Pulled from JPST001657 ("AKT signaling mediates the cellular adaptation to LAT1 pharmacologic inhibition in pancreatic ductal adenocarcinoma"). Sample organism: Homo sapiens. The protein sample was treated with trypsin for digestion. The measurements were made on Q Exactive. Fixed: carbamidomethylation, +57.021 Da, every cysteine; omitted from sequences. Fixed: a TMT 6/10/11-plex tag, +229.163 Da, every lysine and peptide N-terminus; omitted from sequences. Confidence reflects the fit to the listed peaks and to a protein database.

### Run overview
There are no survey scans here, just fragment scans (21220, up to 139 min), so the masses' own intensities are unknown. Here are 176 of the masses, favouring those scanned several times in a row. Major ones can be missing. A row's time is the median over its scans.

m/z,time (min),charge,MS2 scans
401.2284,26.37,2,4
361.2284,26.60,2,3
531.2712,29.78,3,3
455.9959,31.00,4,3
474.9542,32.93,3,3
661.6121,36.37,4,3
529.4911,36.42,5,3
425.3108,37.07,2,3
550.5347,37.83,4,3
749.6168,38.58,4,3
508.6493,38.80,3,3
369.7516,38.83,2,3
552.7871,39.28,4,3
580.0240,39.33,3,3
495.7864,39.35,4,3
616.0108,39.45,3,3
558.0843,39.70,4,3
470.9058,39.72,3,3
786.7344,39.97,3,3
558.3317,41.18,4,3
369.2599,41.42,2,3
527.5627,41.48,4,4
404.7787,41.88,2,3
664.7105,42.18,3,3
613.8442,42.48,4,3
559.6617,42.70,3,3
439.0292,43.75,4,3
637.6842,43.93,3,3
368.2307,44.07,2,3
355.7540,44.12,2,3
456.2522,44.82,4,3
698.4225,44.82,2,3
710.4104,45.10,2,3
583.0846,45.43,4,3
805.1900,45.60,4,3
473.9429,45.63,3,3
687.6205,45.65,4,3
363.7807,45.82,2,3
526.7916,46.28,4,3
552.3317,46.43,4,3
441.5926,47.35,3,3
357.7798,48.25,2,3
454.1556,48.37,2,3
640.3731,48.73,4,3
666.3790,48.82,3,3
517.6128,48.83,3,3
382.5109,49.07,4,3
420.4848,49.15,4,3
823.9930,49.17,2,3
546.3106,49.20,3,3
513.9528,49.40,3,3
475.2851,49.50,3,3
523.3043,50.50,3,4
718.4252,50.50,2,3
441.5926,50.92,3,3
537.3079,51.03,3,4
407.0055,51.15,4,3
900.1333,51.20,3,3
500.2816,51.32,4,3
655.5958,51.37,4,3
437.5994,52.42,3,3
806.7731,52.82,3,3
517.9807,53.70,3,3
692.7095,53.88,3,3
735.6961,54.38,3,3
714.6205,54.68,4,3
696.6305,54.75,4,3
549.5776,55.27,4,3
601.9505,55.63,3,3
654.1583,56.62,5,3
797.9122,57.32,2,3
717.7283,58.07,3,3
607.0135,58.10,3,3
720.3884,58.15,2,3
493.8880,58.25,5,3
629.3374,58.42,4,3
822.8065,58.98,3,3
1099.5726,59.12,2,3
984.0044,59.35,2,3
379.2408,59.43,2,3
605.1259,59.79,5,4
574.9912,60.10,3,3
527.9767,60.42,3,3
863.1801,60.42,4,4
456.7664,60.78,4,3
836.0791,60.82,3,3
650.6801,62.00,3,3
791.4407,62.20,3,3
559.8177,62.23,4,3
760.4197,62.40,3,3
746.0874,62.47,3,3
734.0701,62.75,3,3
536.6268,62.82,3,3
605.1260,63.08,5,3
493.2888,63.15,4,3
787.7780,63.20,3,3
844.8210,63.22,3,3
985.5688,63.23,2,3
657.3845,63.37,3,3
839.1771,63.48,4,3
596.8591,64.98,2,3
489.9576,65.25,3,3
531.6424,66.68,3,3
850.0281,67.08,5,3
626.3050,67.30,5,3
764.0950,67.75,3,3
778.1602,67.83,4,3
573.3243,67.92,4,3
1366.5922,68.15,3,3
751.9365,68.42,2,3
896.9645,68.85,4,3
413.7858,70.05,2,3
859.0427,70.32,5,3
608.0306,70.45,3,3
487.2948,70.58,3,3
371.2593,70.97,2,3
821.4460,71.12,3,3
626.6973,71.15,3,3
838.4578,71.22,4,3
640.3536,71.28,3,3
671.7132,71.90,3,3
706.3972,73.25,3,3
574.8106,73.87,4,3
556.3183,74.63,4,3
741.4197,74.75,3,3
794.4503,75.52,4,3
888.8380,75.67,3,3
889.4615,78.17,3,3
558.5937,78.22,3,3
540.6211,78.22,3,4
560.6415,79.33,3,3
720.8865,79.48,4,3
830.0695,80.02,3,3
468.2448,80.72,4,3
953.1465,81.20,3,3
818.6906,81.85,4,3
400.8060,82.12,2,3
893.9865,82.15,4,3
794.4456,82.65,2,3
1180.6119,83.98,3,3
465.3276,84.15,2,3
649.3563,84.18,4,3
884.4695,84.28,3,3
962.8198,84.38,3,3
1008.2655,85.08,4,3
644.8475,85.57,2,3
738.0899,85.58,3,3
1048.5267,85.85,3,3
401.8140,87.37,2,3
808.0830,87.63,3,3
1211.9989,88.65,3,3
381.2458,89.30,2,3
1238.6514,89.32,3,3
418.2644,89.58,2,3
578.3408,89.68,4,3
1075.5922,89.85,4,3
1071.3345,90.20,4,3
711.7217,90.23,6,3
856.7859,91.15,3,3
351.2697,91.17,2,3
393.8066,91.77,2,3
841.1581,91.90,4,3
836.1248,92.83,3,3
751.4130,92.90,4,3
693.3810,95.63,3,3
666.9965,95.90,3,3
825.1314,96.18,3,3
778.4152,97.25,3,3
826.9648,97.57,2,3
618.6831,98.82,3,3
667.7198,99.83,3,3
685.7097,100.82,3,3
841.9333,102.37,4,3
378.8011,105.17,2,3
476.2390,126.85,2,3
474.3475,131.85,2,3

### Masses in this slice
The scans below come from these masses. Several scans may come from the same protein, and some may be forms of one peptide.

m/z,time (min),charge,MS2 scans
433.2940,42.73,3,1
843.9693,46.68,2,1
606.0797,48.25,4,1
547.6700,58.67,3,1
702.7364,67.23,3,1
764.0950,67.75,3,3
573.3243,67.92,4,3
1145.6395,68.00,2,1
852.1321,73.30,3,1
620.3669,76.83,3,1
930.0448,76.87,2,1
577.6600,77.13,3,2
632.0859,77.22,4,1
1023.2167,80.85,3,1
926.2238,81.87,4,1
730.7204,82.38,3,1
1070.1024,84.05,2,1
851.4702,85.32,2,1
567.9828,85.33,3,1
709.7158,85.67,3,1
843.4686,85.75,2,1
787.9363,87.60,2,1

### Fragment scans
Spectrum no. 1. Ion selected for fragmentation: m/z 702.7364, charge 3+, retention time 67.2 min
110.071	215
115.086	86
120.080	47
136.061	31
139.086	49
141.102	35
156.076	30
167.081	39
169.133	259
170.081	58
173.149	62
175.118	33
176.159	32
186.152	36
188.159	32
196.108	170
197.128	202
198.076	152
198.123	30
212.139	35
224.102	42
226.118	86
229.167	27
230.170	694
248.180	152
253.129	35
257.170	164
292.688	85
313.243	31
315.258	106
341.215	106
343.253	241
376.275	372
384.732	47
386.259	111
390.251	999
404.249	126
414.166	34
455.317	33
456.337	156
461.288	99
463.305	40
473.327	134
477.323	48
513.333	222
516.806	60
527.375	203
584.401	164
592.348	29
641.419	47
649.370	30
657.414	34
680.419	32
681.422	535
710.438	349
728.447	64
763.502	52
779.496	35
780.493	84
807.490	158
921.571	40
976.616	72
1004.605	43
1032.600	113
Plausible peptides:
* LLAGGS[+79.9663]PPQPVVPAHK [0.99]
Fragment ions: 110.07 is H immonium | 169.13 is internal PV-CO | 197.13 is internal PV | 198.12 is internal PQ-CO | 226.12 is internal PQ | 230.17 is cleaved tag | 257.17 is y2²⁺ | 292.69 is y3²⁺ | 315.26 is a1 | 341.22 is y4²⁺ | 343.25 is b1 | 376.28 is y1 | 456.34 is b2 | 513.33 is y2 | 527.38 is b3 | 584.40 is b4 | 641.42 is b5 | 681.42 is y4 | 710.44 is b6-H3PO4 | 780.49 is y5 | 807.49 is b7-H3PO4 | 976.62 is y7 | 1032.60 is b9-H3PO4

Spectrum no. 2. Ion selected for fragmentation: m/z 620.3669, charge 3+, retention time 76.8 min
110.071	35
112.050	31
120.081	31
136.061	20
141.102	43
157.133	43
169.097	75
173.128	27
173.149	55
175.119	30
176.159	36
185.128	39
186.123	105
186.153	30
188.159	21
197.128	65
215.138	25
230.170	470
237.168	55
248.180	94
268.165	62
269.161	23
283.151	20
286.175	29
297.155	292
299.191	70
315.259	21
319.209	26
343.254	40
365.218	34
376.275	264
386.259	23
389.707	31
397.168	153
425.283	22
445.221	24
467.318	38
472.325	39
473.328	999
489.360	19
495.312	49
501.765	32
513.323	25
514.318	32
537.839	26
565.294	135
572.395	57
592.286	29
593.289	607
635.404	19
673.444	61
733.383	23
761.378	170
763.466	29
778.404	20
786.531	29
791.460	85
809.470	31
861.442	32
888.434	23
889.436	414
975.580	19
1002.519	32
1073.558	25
Plausible peptides:
* S[+79.9663]PVPAQIAITVPK [0.99]
Fragment ions: 141.10 is internal PA-CO | 157.13 is internal IA-CO | 169.10 is internal PA | 185.13 is internal IA | 197.13 is internal PV | 215.14 is internal IT | 230.17 is cleaved tag | 237.17 is y2²⁺ | 268.17 is internal VPA | 286.18 is internal AIT | 297.16 is internal PAQ | 365.22 is internal PVPA | 376.28 is y1 | 397.17 is b1 | 473.33 is y2 | 495.31 is b3-H3PO4 | 565.29 is a3 | 572.40 is y3 | 593.29 is b3 | 673.44 is y4 | 733.38 is a5 | 761.38 is b5 | 786.53 is y5 | 791.46 is b6-H3PO4 | 861.44 is a6 | 889.44 is b6 | 975.58 is b8-H3PO4 | 1002.52 is b7 | 1073.56 is b8

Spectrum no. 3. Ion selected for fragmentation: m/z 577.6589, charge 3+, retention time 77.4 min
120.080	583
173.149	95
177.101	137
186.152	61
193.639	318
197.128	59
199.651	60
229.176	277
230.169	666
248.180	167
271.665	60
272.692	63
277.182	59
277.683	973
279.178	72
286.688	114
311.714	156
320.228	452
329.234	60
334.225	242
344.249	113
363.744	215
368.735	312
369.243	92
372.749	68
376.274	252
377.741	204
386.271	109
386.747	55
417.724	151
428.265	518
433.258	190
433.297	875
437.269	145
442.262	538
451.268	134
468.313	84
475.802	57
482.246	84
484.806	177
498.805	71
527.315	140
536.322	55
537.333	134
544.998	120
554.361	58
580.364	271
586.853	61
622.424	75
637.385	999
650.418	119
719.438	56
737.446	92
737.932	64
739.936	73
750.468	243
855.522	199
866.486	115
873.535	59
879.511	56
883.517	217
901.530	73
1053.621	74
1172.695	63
Plausible peptides:
* RVS[+79.9663]LSEIGFGK [0.95]
Fragment ions: 120.08 is F immonium | 193.64 is b1²⁺ | 230.17 is cleaved tag | 277.68 is b3-H3PO4²⁺ | 334.23 is b4-H3PO4²⁺ | 376.27 is y1 | 377.74 is b5-H3PO4²⁺ | 386.27 is b1 | 417.72 is b5-H2O²⁺ | 433.30 is y2 | 442.26 is b6-H3PO4²⁺ | 468.31 is b2-NH3 | 482.25 is b6-H2O²⁺ | 498.81 is b7-H3PO4²⁺ | 527.32 is b8-H3PO4²⁺ | 545.00 is prec-H3PO4³⁺ | 554.36 is b3-H3PO4 | 580.36 is y3 | 637.39 is y4 | 750.47 is y5 | 879.51 is y6 | 883.52 is b6-H3PO4 | 1053.62 is b8-H3PO4

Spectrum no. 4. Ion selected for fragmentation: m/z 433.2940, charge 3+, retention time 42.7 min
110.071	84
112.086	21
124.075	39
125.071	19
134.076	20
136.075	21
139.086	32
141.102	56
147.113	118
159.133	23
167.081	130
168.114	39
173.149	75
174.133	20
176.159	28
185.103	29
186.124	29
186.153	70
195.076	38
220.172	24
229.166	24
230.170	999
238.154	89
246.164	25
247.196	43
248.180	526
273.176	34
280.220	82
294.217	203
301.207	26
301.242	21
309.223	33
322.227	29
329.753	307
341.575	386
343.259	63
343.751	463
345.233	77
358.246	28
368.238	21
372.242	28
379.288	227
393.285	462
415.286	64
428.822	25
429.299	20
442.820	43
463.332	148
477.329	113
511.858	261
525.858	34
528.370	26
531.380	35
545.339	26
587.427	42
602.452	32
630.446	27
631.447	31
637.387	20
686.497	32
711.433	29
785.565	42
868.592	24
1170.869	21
Plausible peptides:
* KVVPQLR [0.15]
* KVVPQIR [0.15]
Fragment ions under the best match: 112.09 is R-NH3 immonium | 230.17 is cleaved tag | 294.22 is b1²⁺ | 343.75 is b2²⁺ | 393.29 is b3²⁺ | 587.43 is b1 | 686.50 is b2 | 785.57 is b3

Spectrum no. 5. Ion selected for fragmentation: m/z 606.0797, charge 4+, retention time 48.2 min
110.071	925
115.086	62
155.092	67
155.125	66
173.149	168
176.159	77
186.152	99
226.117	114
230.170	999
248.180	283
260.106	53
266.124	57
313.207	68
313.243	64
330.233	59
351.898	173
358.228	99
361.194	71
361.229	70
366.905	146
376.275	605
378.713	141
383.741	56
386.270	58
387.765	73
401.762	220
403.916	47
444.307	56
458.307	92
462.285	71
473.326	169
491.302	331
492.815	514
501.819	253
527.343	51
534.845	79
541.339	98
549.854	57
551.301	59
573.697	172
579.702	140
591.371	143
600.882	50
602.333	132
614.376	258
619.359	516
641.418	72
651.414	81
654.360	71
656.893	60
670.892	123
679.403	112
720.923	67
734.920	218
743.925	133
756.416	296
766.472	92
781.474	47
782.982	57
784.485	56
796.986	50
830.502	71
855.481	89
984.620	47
Plausible peptides:
* QSKLS[+79.9663]PQMQVHQDK [0.98]
Fragment ions: 110.07 is H immonium | 226.12 is internal PQ | 230.17 is cleaved tag | 260.11 is internal QM | 266.12 is internal HQ | 330.23 is a1 | 358.23 is b1 | 376.28 is y1 | 378.71 is y4²⁺ | 401.76 is b3²⁺ | 458.31 is b4²⁺ | 491.30 is y2 | 492.82 is b5-H3PO4²⁺ | 541.34 is b6-H3PO4²⁺ | 602.33 is y3-NH3 | 619.36 is y3 | 654.36 is b7²⁺ | 670.89 is b8-H3PO4²⁺ | 734.92 is b9-H3PO4²⁺ | 756.42 is y4 | 855.48 is y5 | 984.62 is b5-H3PO4

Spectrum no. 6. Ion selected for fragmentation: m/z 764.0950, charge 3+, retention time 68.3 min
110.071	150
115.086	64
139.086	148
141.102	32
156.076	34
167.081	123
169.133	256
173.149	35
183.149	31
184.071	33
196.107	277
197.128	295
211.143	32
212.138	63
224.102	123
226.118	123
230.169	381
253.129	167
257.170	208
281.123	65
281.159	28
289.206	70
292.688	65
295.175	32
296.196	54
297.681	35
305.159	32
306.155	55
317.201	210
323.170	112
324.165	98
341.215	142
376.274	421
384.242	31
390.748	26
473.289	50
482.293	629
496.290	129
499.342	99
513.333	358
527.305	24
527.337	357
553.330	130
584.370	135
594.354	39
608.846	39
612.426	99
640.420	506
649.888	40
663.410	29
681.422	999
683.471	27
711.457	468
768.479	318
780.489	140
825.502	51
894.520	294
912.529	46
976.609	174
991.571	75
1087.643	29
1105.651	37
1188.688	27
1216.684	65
Against scan 1, this peptide measures about 184.08 Da heavier. The peaks in common include that scan's y1, y2, y2²⁺, y3²⁺, y4, y4²⁺, y5 and y7. Moved by the same mass: that scan's b1 to 527.34 (b3 here), b2 to 640.42 (b4 here), b3 to 711.46 (b5 here), b4 to 768.48 (b6 here), b5 to 825.50 (b7 here).
Plausible peptides:
* SPLLAGGS[+79.9663]PPQPVVPAHK [0.99]
Fragment ions: 110.07 is H immonium | 169.13 is internal PV-CO | 183.15 is internal PL-CO | 197.13 is internal PV | 211.14 is internal PL | 226.12 is internal PQ | 230.17 is cleaved tag | 257.17 is y2²⁺ | 289.21 is a1 | 292.69 is y3²⁺ | 296.20 is internal PVV | 306.16 is internal PAH | 317.20 is b1 | 323.17 is internal PPQ | 341.22 is y4²⁺ | 376.27 is y1 | 390.75 is y5²⁺ | 499.34 is a3 | 513.33 is y2 | 527.34 is b3 | 584.37 is y3 | 612.43 is a4 | 640.42 is b4 | 649.89 is y10²⁺ | 663.41 is y4-H2O | 681.42 is y4 | 711.46 is b5 | 768.48 is b6 | 780.49 is y5 | 825.50 is b7 | 894.52 is b8-H3PO4 | 976.61 is y7 | 991.57 is b9-H3PO4 | 1087.64 is y8-NH3 | 1216.68 is b11-H3PO4

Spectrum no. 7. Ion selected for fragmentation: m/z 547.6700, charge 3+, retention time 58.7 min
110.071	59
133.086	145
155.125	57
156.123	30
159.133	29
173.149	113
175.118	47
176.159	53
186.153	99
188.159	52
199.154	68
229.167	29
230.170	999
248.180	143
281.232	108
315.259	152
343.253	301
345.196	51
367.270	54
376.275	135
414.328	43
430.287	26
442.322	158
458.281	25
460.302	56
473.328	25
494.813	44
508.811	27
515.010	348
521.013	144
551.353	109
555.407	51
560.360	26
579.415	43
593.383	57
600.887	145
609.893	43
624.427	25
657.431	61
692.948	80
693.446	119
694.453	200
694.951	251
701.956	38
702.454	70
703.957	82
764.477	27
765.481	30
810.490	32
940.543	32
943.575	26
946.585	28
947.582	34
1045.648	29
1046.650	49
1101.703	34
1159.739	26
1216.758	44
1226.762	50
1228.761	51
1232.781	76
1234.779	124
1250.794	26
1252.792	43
Plausible peptides:
* LVLS[+79.9663]GEKK [0.99]
Fragment ions: 230.17 is cleaved tag | 315.26 is a1 | 343.25 is b1 | 367.27 is y2²⁺ | 376.28 is y1 | 414.33 is a2 | 442.32 is b2 | 460.30 is y4²⁺ | 494.81 is y5-H3PO4²⁺ | 515.01 is prec-H3PO4³⁺ | 551.35 is y6-H3PO4²⁺ | 555.41 is b3 | 600.89 is y7-H3PO4²⁺ | 624.43 is b4-H3PO4 | 810.49 is b6-H3PO4 | 1101.70 is y6-H3PO4

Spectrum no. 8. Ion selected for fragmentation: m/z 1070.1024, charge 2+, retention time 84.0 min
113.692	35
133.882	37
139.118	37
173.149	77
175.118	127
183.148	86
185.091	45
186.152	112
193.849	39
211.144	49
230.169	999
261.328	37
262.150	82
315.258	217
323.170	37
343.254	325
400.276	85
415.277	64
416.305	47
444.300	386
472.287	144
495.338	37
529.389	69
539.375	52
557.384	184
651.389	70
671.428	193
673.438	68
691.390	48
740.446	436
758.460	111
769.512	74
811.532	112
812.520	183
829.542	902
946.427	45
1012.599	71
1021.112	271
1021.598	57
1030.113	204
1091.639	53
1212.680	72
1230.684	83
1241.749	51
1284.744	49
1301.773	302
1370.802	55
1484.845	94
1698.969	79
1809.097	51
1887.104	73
Plausible peptides:
* LTLNS[+79.9663]PIFDKPLSR [0.99]
Fragment ions: 175.12 is y1 | 183.15 is internal PI-CO | 211.14 is internal PI | 230.17 is cleaved tag | 262.15 is y2 | 315.26 is a1 | 343.25 is b1 | 416.31 is a2 | 444.30 is b2 | 472.29 is y4 | 529.39 is a3 | 539.38 is b3-H2O | 557.38 is b3 | 651.39 is y9²⁺ | 671.43 is b4 | 740.45 is b5-H3PO4 | 811.53 is y5-H2O | 812.52 is y5-NH3 | 829.54 is y5 | 1021.11 is prec-H3PO4²⁺ | 1091.64 is y7 | 1212.68 is b9-H3PO4 | 1284.74 is y9-NH3 | 1301.77 is y9 | 1370.80 is y10-H3PO4 | 1484.85 is y11-H3PO4 | 1698.97 is y13-H3PO4

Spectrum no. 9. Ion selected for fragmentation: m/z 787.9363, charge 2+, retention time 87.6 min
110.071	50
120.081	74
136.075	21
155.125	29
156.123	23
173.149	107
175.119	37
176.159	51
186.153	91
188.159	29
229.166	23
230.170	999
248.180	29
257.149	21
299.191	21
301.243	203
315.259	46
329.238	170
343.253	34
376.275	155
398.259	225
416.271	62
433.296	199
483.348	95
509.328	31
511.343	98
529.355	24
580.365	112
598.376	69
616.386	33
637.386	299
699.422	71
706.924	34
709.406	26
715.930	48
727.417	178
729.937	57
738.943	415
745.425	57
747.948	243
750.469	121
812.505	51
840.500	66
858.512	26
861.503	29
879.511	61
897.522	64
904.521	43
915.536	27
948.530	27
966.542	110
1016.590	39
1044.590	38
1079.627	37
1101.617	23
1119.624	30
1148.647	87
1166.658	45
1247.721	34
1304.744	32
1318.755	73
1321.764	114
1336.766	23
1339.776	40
Relative to scan 3, this peptide measures about 156.10 Da lighter. Recurring here: scan 3's y1, y2, y3, y4, y5 and y6.
Plausible peptides:
* VS[+79.9663]LSEIGFGK [0.90]
* VSLS[+79.9663]EIGFGK [0.05]
Fragment ions under the best match: 120.08 is F immonium | 230.17 is cleaved tag | 301.24 is a1 | 329.24 is b1 | 376.28 is y1 | 398.26 is b2-H3PO4 | 416.27 is y2-NH3 | 433.30 is y2 | 511.34 is b3-H3PO4 | 580.37 is y3 | 598.38 is b4-H3PO4 | 637.39 is y4 | 727.42 is b5-H3PO4 | 738.94 is prec-H3PO4²⁺ | 750.47 is y5 | 840.50 is b6-H3PO4 | 861.50 is y6-H2O | 879.51 is y6 | 897.52 is b7-H3PO4 | 948.53 is y7-H2O | 966.54 is y7 | 1044.59 is b8-H3PO4 | 1079.63 is y8 | 1101.62 is b9-H3PO4 | 1148.65 is y9-H3PO4

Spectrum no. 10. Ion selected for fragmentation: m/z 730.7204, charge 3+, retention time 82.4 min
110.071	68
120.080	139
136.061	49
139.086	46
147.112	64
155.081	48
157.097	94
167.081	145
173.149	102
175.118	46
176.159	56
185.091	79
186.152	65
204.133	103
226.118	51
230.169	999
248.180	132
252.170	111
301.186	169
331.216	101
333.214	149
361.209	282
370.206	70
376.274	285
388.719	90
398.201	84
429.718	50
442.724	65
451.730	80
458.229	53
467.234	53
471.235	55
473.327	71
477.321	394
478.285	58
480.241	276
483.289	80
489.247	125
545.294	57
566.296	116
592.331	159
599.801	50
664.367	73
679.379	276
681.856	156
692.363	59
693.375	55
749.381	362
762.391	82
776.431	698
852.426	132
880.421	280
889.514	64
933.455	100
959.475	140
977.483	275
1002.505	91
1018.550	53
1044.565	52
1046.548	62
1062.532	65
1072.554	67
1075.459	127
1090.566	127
Plausible peptides:
* TFNTS[+79.9663]TGGLLLPSDTK [0.75]
* TFNTST[+79.9663]GGLLLPSDTK [0.20]
Fragment ions under the best match: 120.08 is F immonium | 230.17 is cleaved tag | 331.22 is b1 | 376.27 is y1 | 388.72 is y5²⁺ | 477.32 is y2 | 478.29 is b2 | 592.33 is b3 | 679.38 is y4 | 693.38 is b4 | 749.38 is y12²⁺ | 762.39 is b5-H3PO4 | 776.43 is y5 | 889.51 is y6 | 977.48 is b8-H3PO4 | 1075.46 is b8 | 1090.57 is b9-H3PO4

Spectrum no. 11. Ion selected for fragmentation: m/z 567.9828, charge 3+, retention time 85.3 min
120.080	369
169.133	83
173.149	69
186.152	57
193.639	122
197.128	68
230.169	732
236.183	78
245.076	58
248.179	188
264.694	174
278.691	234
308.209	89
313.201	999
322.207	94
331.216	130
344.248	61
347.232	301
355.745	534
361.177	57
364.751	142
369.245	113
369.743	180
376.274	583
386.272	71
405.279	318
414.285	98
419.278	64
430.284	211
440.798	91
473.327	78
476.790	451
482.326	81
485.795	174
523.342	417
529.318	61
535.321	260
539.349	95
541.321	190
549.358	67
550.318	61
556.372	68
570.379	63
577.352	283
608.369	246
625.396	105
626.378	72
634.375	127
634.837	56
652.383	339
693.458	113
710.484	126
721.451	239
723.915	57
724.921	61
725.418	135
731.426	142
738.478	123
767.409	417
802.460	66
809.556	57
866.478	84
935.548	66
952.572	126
Plausible peptides:
* RLGS[+79.9663]LVDEFK [0.99]
Fragment ions: 120.08 is F immonium | 193.64 is b1²⁺ | 230.17 is cleaved tag | 245.08 is internal DE | 278.69 is b3²⁺ | 313.20 is b4-H3PO4²⁺ | 369.74 is b5-H3PO4²⁺ | 376.27 is y1 | 386.27 is b1 | 419.28 is b6-H3PO4²⁺ | 476.79 is b7-H3PO4²⁺ | 482.33 is b2-NH3 | 523.34 is y2 | 535.32 is prec-H3PO4³⁺ | 539.35 is b3-NH3 | 556.37 is b3 | 625.40 is b4-H3PO4 | 634.38 is y3-H2O | 652.38 is y3 | 738.48 is b5-H3PO4 | 767.41 is y4 | 866.48 is y5 | 952.57 is b7-H3PO4

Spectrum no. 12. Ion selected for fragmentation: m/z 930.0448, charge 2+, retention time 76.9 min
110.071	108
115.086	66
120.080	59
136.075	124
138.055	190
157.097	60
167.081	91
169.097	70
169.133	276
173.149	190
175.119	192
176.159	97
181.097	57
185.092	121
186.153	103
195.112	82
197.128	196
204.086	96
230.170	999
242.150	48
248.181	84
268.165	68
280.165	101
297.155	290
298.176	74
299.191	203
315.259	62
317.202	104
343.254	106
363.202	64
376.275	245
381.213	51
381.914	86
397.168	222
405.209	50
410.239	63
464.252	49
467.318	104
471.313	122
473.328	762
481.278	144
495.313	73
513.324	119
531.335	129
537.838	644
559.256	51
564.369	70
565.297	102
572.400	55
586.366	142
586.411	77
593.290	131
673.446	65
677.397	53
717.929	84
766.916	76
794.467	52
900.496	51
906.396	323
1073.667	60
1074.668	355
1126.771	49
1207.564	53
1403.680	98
Same neutral mass as scan 2, at another charge and at about the same time. Shared peaks include that scan's b1, b3, y1, y2, y3 and y4.
Plausible peptides:
* S[+79.9663]PVPAQIAITVPK [0.99]
Fragment ions: 230.17 is cleaved tag | 376.28 is y1 | 397.17 is b1 | 473.33 is y2 | 495.31 is b3-H3PO4 | 565.30 is a3 | 572.40 is y3 | 593.29 is b3 | 673.45 is y4

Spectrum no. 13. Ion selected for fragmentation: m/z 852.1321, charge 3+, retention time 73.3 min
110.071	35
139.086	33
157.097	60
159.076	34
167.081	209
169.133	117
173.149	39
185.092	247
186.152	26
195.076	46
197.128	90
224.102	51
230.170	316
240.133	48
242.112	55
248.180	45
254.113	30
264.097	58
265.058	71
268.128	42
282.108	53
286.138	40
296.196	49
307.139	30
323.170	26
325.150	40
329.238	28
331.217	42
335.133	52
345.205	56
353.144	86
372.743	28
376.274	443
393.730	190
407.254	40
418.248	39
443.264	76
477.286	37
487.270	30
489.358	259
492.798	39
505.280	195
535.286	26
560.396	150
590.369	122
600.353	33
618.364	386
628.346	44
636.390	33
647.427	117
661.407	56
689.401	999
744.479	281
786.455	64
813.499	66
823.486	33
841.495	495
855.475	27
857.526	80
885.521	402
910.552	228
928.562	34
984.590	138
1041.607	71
Plausible peptides:
* TSSLAPVVGTTTTTPS[+79.9663]PSAIK [0.75]
* TSSLAPVVGTTTTT[+79.9663]PSPSAIK [0.15]
Fragment ions under the best match: 157.10 is internal VG | 159.08 is internal GT | 167.08 is internal PS-H2O | 169.13 is internal PV-CO | 185.09 is internal PS | 197.13 is internal PV | 230.17 is cleaved tag | 265.06 is internal PS[+79.9663] | 296.20 is internal PVV | 331.22 is b1 | 372.74 is y5²⁺ | 376.27 is y1 | 407.25 is y6-H3PO4²⁺ | 418.25 is b2 | 477.29 is a3 | 487.27 is b3-H2O | 489.36 is y2 | 505.28 is b3 | 560.40 is y3 | 590.37 is a4 | 600.35 is b4-H2O | 618.36 is b4 | 647.43 is y4 | 661.41 is a5 | 689.40 is b5 | 744.48 is y5 | 786.46 is b6 | 813.50 is y6-H3PO4 | 857.53 is a7 | 885.52 is b7 | 910.55 is y7-H3PO4 | 984.59 is b8 | 1041.61 is b9

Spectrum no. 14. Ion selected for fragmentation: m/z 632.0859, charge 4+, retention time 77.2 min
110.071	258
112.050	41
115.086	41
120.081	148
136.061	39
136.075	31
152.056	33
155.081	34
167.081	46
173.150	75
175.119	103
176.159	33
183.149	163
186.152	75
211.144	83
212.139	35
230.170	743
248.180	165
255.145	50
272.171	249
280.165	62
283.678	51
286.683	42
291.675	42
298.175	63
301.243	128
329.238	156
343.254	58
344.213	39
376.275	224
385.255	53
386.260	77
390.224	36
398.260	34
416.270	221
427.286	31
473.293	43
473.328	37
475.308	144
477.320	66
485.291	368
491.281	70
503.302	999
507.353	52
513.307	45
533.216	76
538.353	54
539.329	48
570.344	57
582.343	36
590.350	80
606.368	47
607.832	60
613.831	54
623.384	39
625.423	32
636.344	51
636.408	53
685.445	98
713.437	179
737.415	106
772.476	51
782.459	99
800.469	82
Plausible peptides:
* TPGPRPPRS[+79.9663]TLRM[+15.9949]M[+15.9949]ETK [0.25]
* TPGPRPPRST[+79.9663]LRM[+15.9949]M[+15.9949]ETK [0.15]
* NFDY[+79.9663]TARSWTGKSPK [0.05]
Fragment ions under the best match: 230.17 is cleaved tag | 376.28 is y1 | 477.32 is y2 | 485.29 is b3 | 582.34 is b4 | 606.37 is y3

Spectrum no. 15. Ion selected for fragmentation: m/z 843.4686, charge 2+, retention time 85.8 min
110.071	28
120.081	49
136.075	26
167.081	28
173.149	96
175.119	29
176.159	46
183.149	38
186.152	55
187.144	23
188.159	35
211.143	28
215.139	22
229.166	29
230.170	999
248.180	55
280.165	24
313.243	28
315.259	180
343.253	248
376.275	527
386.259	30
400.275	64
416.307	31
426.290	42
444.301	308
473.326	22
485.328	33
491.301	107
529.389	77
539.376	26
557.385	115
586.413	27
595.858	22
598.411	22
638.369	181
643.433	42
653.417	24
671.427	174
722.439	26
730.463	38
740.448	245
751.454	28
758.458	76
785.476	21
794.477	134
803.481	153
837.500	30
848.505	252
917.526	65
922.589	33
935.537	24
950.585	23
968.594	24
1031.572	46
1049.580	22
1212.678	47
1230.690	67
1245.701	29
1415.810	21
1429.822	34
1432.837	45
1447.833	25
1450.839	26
Relative to scan 8, this peptide measures about 453.27 Da lighter. Shared peaks include that scan's b1, b2, b3 and b4. Shifted by that mass: that scan's y5 to 376.28 (y1 here), y7 to 638.37 (y3 here), y9 to 848.51 (y5 here).
Plausible peptides:
* LTLNS[+79.9663]PIFDK [0.99]
Fragment ions: 120.08 is F immonium | 183.15 is internal PI-CO | 187.14 is internal TL-CO | 211.14 is internal PI | 215.14 is internal TL | 230.17 is cleaved tag | 315.26 is a1 | 343.25 is b1 | 376.28 is y1 | 416.31 is a2 | 426.29 is b2-H2O | 444.30 is b2 | 491.30 is y2 | 529.39 is a3 | 539.38 is b3-H2O | 557.39 is b3 | 638.37 is y3 | 643.43 is a4 | 653.42 is b4-H2O | 671.43 is b4 | 740.45 is b5-H3PO4 | 751.45 is y4 | 794.48 is prec-H3PO4²⁺ | 837.50 is b6-H3PO4 | 848.51 is y5 | 917.53 is y6-H3PO4 | 950.59 is b7-H3PO4 | 1031.57 is y7-H3PO4 | 1212.68 is b9-H3PO4 | 1245.70 is y9-H3PO4

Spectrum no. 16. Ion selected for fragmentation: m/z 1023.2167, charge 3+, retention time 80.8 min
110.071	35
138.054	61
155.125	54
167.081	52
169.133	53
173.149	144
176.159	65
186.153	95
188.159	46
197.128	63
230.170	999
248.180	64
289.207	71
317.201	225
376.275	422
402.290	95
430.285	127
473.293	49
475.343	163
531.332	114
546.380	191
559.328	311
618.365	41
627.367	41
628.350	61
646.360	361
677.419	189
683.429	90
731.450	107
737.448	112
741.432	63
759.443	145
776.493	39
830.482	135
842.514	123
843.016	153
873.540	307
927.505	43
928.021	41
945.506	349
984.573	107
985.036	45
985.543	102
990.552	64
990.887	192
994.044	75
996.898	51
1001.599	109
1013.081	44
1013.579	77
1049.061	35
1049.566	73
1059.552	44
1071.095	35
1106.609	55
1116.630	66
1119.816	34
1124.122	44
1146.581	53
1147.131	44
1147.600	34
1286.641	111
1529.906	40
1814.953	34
Plausible peptides:
* SLESLADGGSAS[+79.9663]PIKDQPVMAVK [0.95]
Fragment ions: 169.13 is internal PV-CO | 197.13 is internal PV | 230.17 is cleaved tag | 289.21 is a1 | 317.20 is b1 | 376.28 is y1 | 402.29 is a2 | 430.29 is b2 | 473.29 is internal KD | 475.34 is y2 | 531.33 is a3 | 546.38 is y3 | 559.33 is b3 | 618.37 is a4 | 628.35 is b4-H2O | 646.36 is b4 | 677.42 is y4 | 683.43 is internal PIKD | 731.45 is a5 | 737.45 is y9²⁺ | 741.43 is b5-H2O | 759.44 is b5 | 776.49 is y5 | 830.48 is b6 | 842.51 is y11²⁺ | 843.02 is y11²⁺ isotope | 873.54 is y6 | 945.51 is b7 | 984.57 is y7-NH3 | 985.04 is b16-H3PO4²⁺ | 985.54 is b16-H3PO4²⁺ isotope | 990.55 is prec-H3PO4³⁺ | 990.89 is prec-H3PO4³⁺ isotope | 1001.60 is y7 | 1013.08 is y16-H3PO4²⁺ | 1013.58 is y16-H3PO4²⁺ isotope | 1049.06 is b17-H3PO4²⁺ | 1049.57 is b17-H3PO4²⁺ isotope | 1059.55 is b9 | 1116.63 is y8 | 1146.58 is b10 | 1147.13 is b19-H3PO4²⁺ | 1286.64 is b12-H3PO4

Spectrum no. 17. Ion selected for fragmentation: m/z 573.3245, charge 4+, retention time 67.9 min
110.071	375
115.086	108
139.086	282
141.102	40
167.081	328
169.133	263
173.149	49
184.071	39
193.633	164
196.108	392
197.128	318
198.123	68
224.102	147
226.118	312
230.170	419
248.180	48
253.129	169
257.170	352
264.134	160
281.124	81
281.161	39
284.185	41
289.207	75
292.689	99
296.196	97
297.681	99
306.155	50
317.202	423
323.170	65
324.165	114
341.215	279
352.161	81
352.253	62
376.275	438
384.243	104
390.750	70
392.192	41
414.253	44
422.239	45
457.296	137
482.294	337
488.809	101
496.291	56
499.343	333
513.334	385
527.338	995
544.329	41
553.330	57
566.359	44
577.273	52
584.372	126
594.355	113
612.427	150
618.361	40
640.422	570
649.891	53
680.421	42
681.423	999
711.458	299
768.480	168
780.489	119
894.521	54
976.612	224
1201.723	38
Same neutral mass as scan 6, at another charge and at about the same time. Recurring here: that scan's y3, y3²⁺, y4, y4²⁺, y5, y5²⁺, y7 and y10²⁺.
Plausible peptides:
* SPLLAGGS[+79.9663]PPQPVVPAHK [0.99]
Fragment ions: 110.07 is H immonium | 169.13 is internal PV-CO | 197.13 is internal PV | 198.12 is internal PQ-CO | 226.12 is internal PQ | 230.17 is cleaved tag | 257.17 is y2²⁺ | 289.21 is a1 | 292.69 is y3²⁺ | 296.20 is internal PVV | 306.16 is internal PAH | 317.20 is b1 | 323.17 is internal PPQ | 341.22 is y4²⁺ | 376.28 is y1 | 390.75 is y5²⁺ | 414.25 is b2 | 422.24 is internal PQPV | 488.81 is y7²⁺ | 499.34 is a3 | 513.33 is y2 | 527.34 is b3 | 544.33 is y8-NH3²⁺ | 566.36 is y3-H2O | 584.37 is y3 | 612.43 is a4 | 618.36 is internal PPQPVV | 640.42 is b4 | 649.89 is y10²⁺ | 681.42 is y4 | 711.46 is b5 | 768.48 is b6 | 780.49 is y5 | 894.52 is b8-H3PO4 | 976.61 is y7 | 1201.72 is y9

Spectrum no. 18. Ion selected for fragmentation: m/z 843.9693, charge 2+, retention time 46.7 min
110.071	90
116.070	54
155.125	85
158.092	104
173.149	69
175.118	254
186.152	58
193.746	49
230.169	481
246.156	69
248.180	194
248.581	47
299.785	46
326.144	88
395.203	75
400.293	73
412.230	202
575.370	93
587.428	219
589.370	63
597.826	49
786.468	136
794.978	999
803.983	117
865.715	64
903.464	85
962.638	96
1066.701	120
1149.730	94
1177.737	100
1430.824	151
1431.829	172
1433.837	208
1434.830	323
Plausible peptides:
* KVIYSQPS[+79.9663]AR [0.98]
Fragment ions: 158.09 is y1-NH3 | 175.12 is y1 | 230.17 is cleaved tag | 246.16 is y2 | 412.23 is y4-H3PO4 | 587.43 is b1 | 589.37 is b6²⁺ | 794.98 is prec-H3PO4²⁺ | 903.46 is y8-H3PO4 | 962.64 is b4 | 1177.74 is b6

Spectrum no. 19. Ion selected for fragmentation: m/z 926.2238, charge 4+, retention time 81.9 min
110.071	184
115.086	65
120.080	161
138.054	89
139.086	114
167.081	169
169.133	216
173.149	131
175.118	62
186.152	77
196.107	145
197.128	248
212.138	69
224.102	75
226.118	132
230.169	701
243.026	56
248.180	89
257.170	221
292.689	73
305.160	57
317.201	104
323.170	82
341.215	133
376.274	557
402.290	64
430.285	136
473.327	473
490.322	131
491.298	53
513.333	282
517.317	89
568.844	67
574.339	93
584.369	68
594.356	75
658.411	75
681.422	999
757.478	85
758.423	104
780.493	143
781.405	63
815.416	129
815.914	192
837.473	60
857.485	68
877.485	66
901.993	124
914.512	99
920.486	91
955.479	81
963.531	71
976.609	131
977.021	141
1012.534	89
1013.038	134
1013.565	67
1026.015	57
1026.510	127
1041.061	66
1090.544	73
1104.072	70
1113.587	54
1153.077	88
Plausible peptides:
* SISGPSVGVMEMRS[+79.9663]PLLAGGS[+79.9663]PPQPVVPAHK as its M+1 isotope [0.95]
Fragment ions: 110.07 is H immonium | 169.13 is internal PV-CO | 197.13 is internal PV | 226.12 is internal PQ | 230.17 is cleaved tag | 257.17 is y2²⁺ | 292.69 is y3²⁺ | 317.20 is b1 | 323.17 is internal PPQ | 341.22 is y4²⁺ | 376.27 is y1 | 402.29 is a2 | 430.29 is b2 | 513.33 is y2 | 517.32 is b3 | 574.34 is b4 | 584.37 is y3 | 681.42 is y4 | 758.42 is b6 | 780.49 is y5 | 781.41 is y13-H2O²⁺ | 815.42 is b14-H3PO4²⁺ | 815.91 is b14-H3PO4²⁺ isotope | 857.49 is b7 | 914.51 is b8 | 920.49 is b16-H3PO4²⁺ | 976.61 is y7 | 977.02 is b17-H3PO4²⁺ | 1026.02 is b17²⁺ | 1026.51 is b17²⁺ isotope | 1041.06 is b19-H3PO4²⁺

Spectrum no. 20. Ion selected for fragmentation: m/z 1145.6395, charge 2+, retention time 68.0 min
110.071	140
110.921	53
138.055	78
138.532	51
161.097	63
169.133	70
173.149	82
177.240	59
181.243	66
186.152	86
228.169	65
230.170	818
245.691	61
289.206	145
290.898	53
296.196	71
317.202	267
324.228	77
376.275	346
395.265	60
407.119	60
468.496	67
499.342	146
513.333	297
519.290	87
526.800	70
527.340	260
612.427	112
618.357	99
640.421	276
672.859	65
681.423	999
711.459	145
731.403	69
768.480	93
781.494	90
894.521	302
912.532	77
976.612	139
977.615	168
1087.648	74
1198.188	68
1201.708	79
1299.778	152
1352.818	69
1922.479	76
Same neutral mass as scan 6, in a different charge state and at about the same time. The peaks in common include scan 6's b3, b4, b5, b6, y1, y2, y4 and y7.
Plausible peptides:
* SPLLAGGS[+79.9663]PPQPVVPAHK [0.99]
Fragment ions: 110.07 is H immonium | 230.17 is cleaved tag | 289.21 is a1 | 296.20 is internal PVV | 317.20 is b1 | 324.23 is internal PLL | 376.28 is y1 | 395.27 is internal PLLA | 499.34 is a3 | 513.33 is y2 | 519.29 is internal PPQPV | 527.34 is b3 | 612.43 is a4 | 618.36 is internal PPQPVV | 640.42 is b4 | 681.42 is y4 | 711.46 is b5 | 768.48 is b6 | 894.52 is b8-H3PO4 | 976.61 is y7 | 977.62 is y7 isotope | 1087.65 is y8-NH3

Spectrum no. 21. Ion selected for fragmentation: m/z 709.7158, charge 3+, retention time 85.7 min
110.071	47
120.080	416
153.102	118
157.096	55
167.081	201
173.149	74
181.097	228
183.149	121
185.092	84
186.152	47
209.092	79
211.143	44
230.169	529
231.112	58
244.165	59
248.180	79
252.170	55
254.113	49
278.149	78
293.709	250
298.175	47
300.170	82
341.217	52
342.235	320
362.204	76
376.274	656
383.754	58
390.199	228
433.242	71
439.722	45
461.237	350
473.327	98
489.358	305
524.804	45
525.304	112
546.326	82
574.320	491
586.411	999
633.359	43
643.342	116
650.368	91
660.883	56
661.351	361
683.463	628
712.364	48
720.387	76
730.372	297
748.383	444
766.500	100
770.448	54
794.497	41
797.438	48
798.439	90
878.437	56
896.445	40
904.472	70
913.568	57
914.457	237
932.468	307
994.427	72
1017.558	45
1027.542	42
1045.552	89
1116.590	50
Plausible peptides:
* CALSSPSLAFT[+79.9663]PPIK [0.99]
Fragment ions: 120.08 is F immonium | 157.10 is internal SP-CO | 167.08 is internal SP-H2O | 183.15 is internal PI-CO | 185.09 is internal SP | 211.14 is internal PI | 230.17 is cleaved tag | 293.71 is y3²⁺ | 298.18 is internal PSL | 342.24 is y4²⁺ | 362.20 is a1 | 376.27 is y1 | 383.75 is y5-H3PO4²⁺ | 390.20 is b1 | 433.24 is a2 | 461.24 is b2 | 489.36 is y2 | 546.33 is a3 | 574.32 is b3 | 586.41 is y3 | 633.36 is a4 | 643.34 is b4-H2O | 661.35 is b4 | 683.46 is y4 | 720.39 is a5 | 730.37 is b5-H2O | 748.38 is b5 | 766.50 is y5-H3PO4 | 904.47 is a7 | 913.57 is y6-H3PO4 | 914.46 is b7-H2O | 932.47 is b7 | 1017.56 is a8 | 1027.54 is b8-H2O | 1045.55 is b8 | 1116.59 is b9

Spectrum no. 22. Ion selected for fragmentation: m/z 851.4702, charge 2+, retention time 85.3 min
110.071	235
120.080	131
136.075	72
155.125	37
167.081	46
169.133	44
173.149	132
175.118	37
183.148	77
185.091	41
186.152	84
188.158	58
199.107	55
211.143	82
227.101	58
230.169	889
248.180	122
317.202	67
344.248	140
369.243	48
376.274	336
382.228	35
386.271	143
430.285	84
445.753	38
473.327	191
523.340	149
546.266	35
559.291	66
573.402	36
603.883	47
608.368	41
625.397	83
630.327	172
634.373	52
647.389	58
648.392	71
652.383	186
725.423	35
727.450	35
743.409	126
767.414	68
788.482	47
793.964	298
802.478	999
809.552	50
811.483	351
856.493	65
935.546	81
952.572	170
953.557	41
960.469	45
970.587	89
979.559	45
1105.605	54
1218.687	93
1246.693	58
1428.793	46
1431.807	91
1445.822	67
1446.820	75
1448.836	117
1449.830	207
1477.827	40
The same neutral mass as scan 11, in a different charge state and at about the same time. Recurring here: that scan's b1, y1, y2, y3 and y4.
Plausible peptides:
* RLGS[+79.9663]LVDEFK [0.99]
Fragment ions: 120.08 is F immonium | 230.17 is cleaved tag | 376.27 is y1 | 386.27 is b1 | 523.34 is y2 | 625.40 is b4-H3PO4 | 634.37 is y3-H2O | 652.38 is y3 | 767.41 is y4 | 802.48 is prec-H3PO4²⁺ | 952.57 is b7-H3PO4 | 979.56 is y6 | 1105.61 is y8-H3PO4 | 1218.69 is y9-H3PO4

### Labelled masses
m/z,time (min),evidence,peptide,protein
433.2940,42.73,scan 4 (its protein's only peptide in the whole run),KVVPQLR (only a guess),"LRRC37A (or a close relative), if the peptide is right (rests on one peptide)"
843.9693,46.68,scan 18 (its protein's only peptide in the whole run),KVIYSQPS[+79.9663]AR,F11R (rests on one peptide)
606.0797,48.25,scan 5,QSKLS[+79.9663]PQMQVHQDK,BPTF
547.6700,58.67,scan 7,LVLS[+79.9663]GEKK,EIF4G3
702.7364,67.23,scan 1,LLAGGS[+79.9663]PPQPVVPAHK,NUP35
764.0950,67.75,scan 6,SPLLAGGS[+79.9663]PPQPVVPAHK,NUP35
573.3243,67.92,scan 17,SPLLAGGS[+79.9663]PPQPVVPAHK,NUP35
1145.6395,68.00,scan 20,SPLLAGGS[+79.9663]PPQPVVPAHK,NUP35
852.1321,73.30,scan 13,TSSLAPVVGTTTTTPS[+79.9663]PSAIK (site uncertain),PRCC
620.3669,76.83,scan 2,S[+79.9663]PVPAQIAITVPK,EIF4G3
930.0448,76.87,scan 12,S[+79.9663]PVPAQIAITVPK,EIF4G3
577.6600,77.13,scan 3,RVS[+79.9663]LSEIGFGK,CDK16
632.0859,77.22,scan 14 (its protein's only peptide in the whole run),TPGPRPPRS[+79.9663]TLRM[+15.9949]M[+15.9949]ETK (only a guess),"LINC00336, if the peptide is right (rests on one peptide)"
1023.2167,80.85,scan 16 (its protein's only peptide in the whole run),SLESLADGGSAS[+79.9663]PIKDQPVMAVK,FANCE (rests on one peptide)
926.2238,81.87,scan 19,SISGPSVGVMEMRS[+79.9663]PLLAGGS[+79.9663]PPQPVVPAHK as its M+1 isotope,NUP35
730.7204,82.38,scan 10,TFNTS[+79.9663]TGGLLLPSDTK (site uncertain),XRCC6
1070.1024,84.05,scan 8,LTLNS[+79.9663]PIFDKPLSR,CDK16
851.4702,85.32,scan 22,RLGS[+79.9663]LVDEFK,XRCC6
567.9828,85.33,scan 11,RLGS[+79.9663]LVDEFK,XRCC6
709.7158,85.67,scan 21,CALSSPSLAFT[+79.9663]PPIK,NUP35
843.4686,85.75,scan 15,LTLNS[+79.9663]PIFDK,CDK16
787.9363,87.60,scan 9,VS[+79.9663]LSEIGFGK (site uncertain),CDK16

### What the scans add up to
- Scans 1, 6, 17, 19, 20 and 21: 4 peptides of Nucleoporin NUP35 (NUP35, Q8NFH5). These scans cover residues 53-83 and 255-269 of its 326 residues.
- Scans 2, 7 and 12: 2 peptides of Eukaryotic translation initiation factor 4 gamma 3 (EIF4G3, O43432). These scans cover residues 237-244 and 495-507 of its 1585 residues.
- Scans 3, 8, 9 and 15: 4 peptides of Cyclin-dependent kinase 16 (CDK16, Q00536). These scans cover residues 134-147 and 151-161 of its 496 residues.
- Scans 10, 11 and 22: 2 peptides of X-ray repair cross-complementing protein 6 (XRCC6, P12956). These scans cover residues 302-317 and 517-526 of its 609 residues.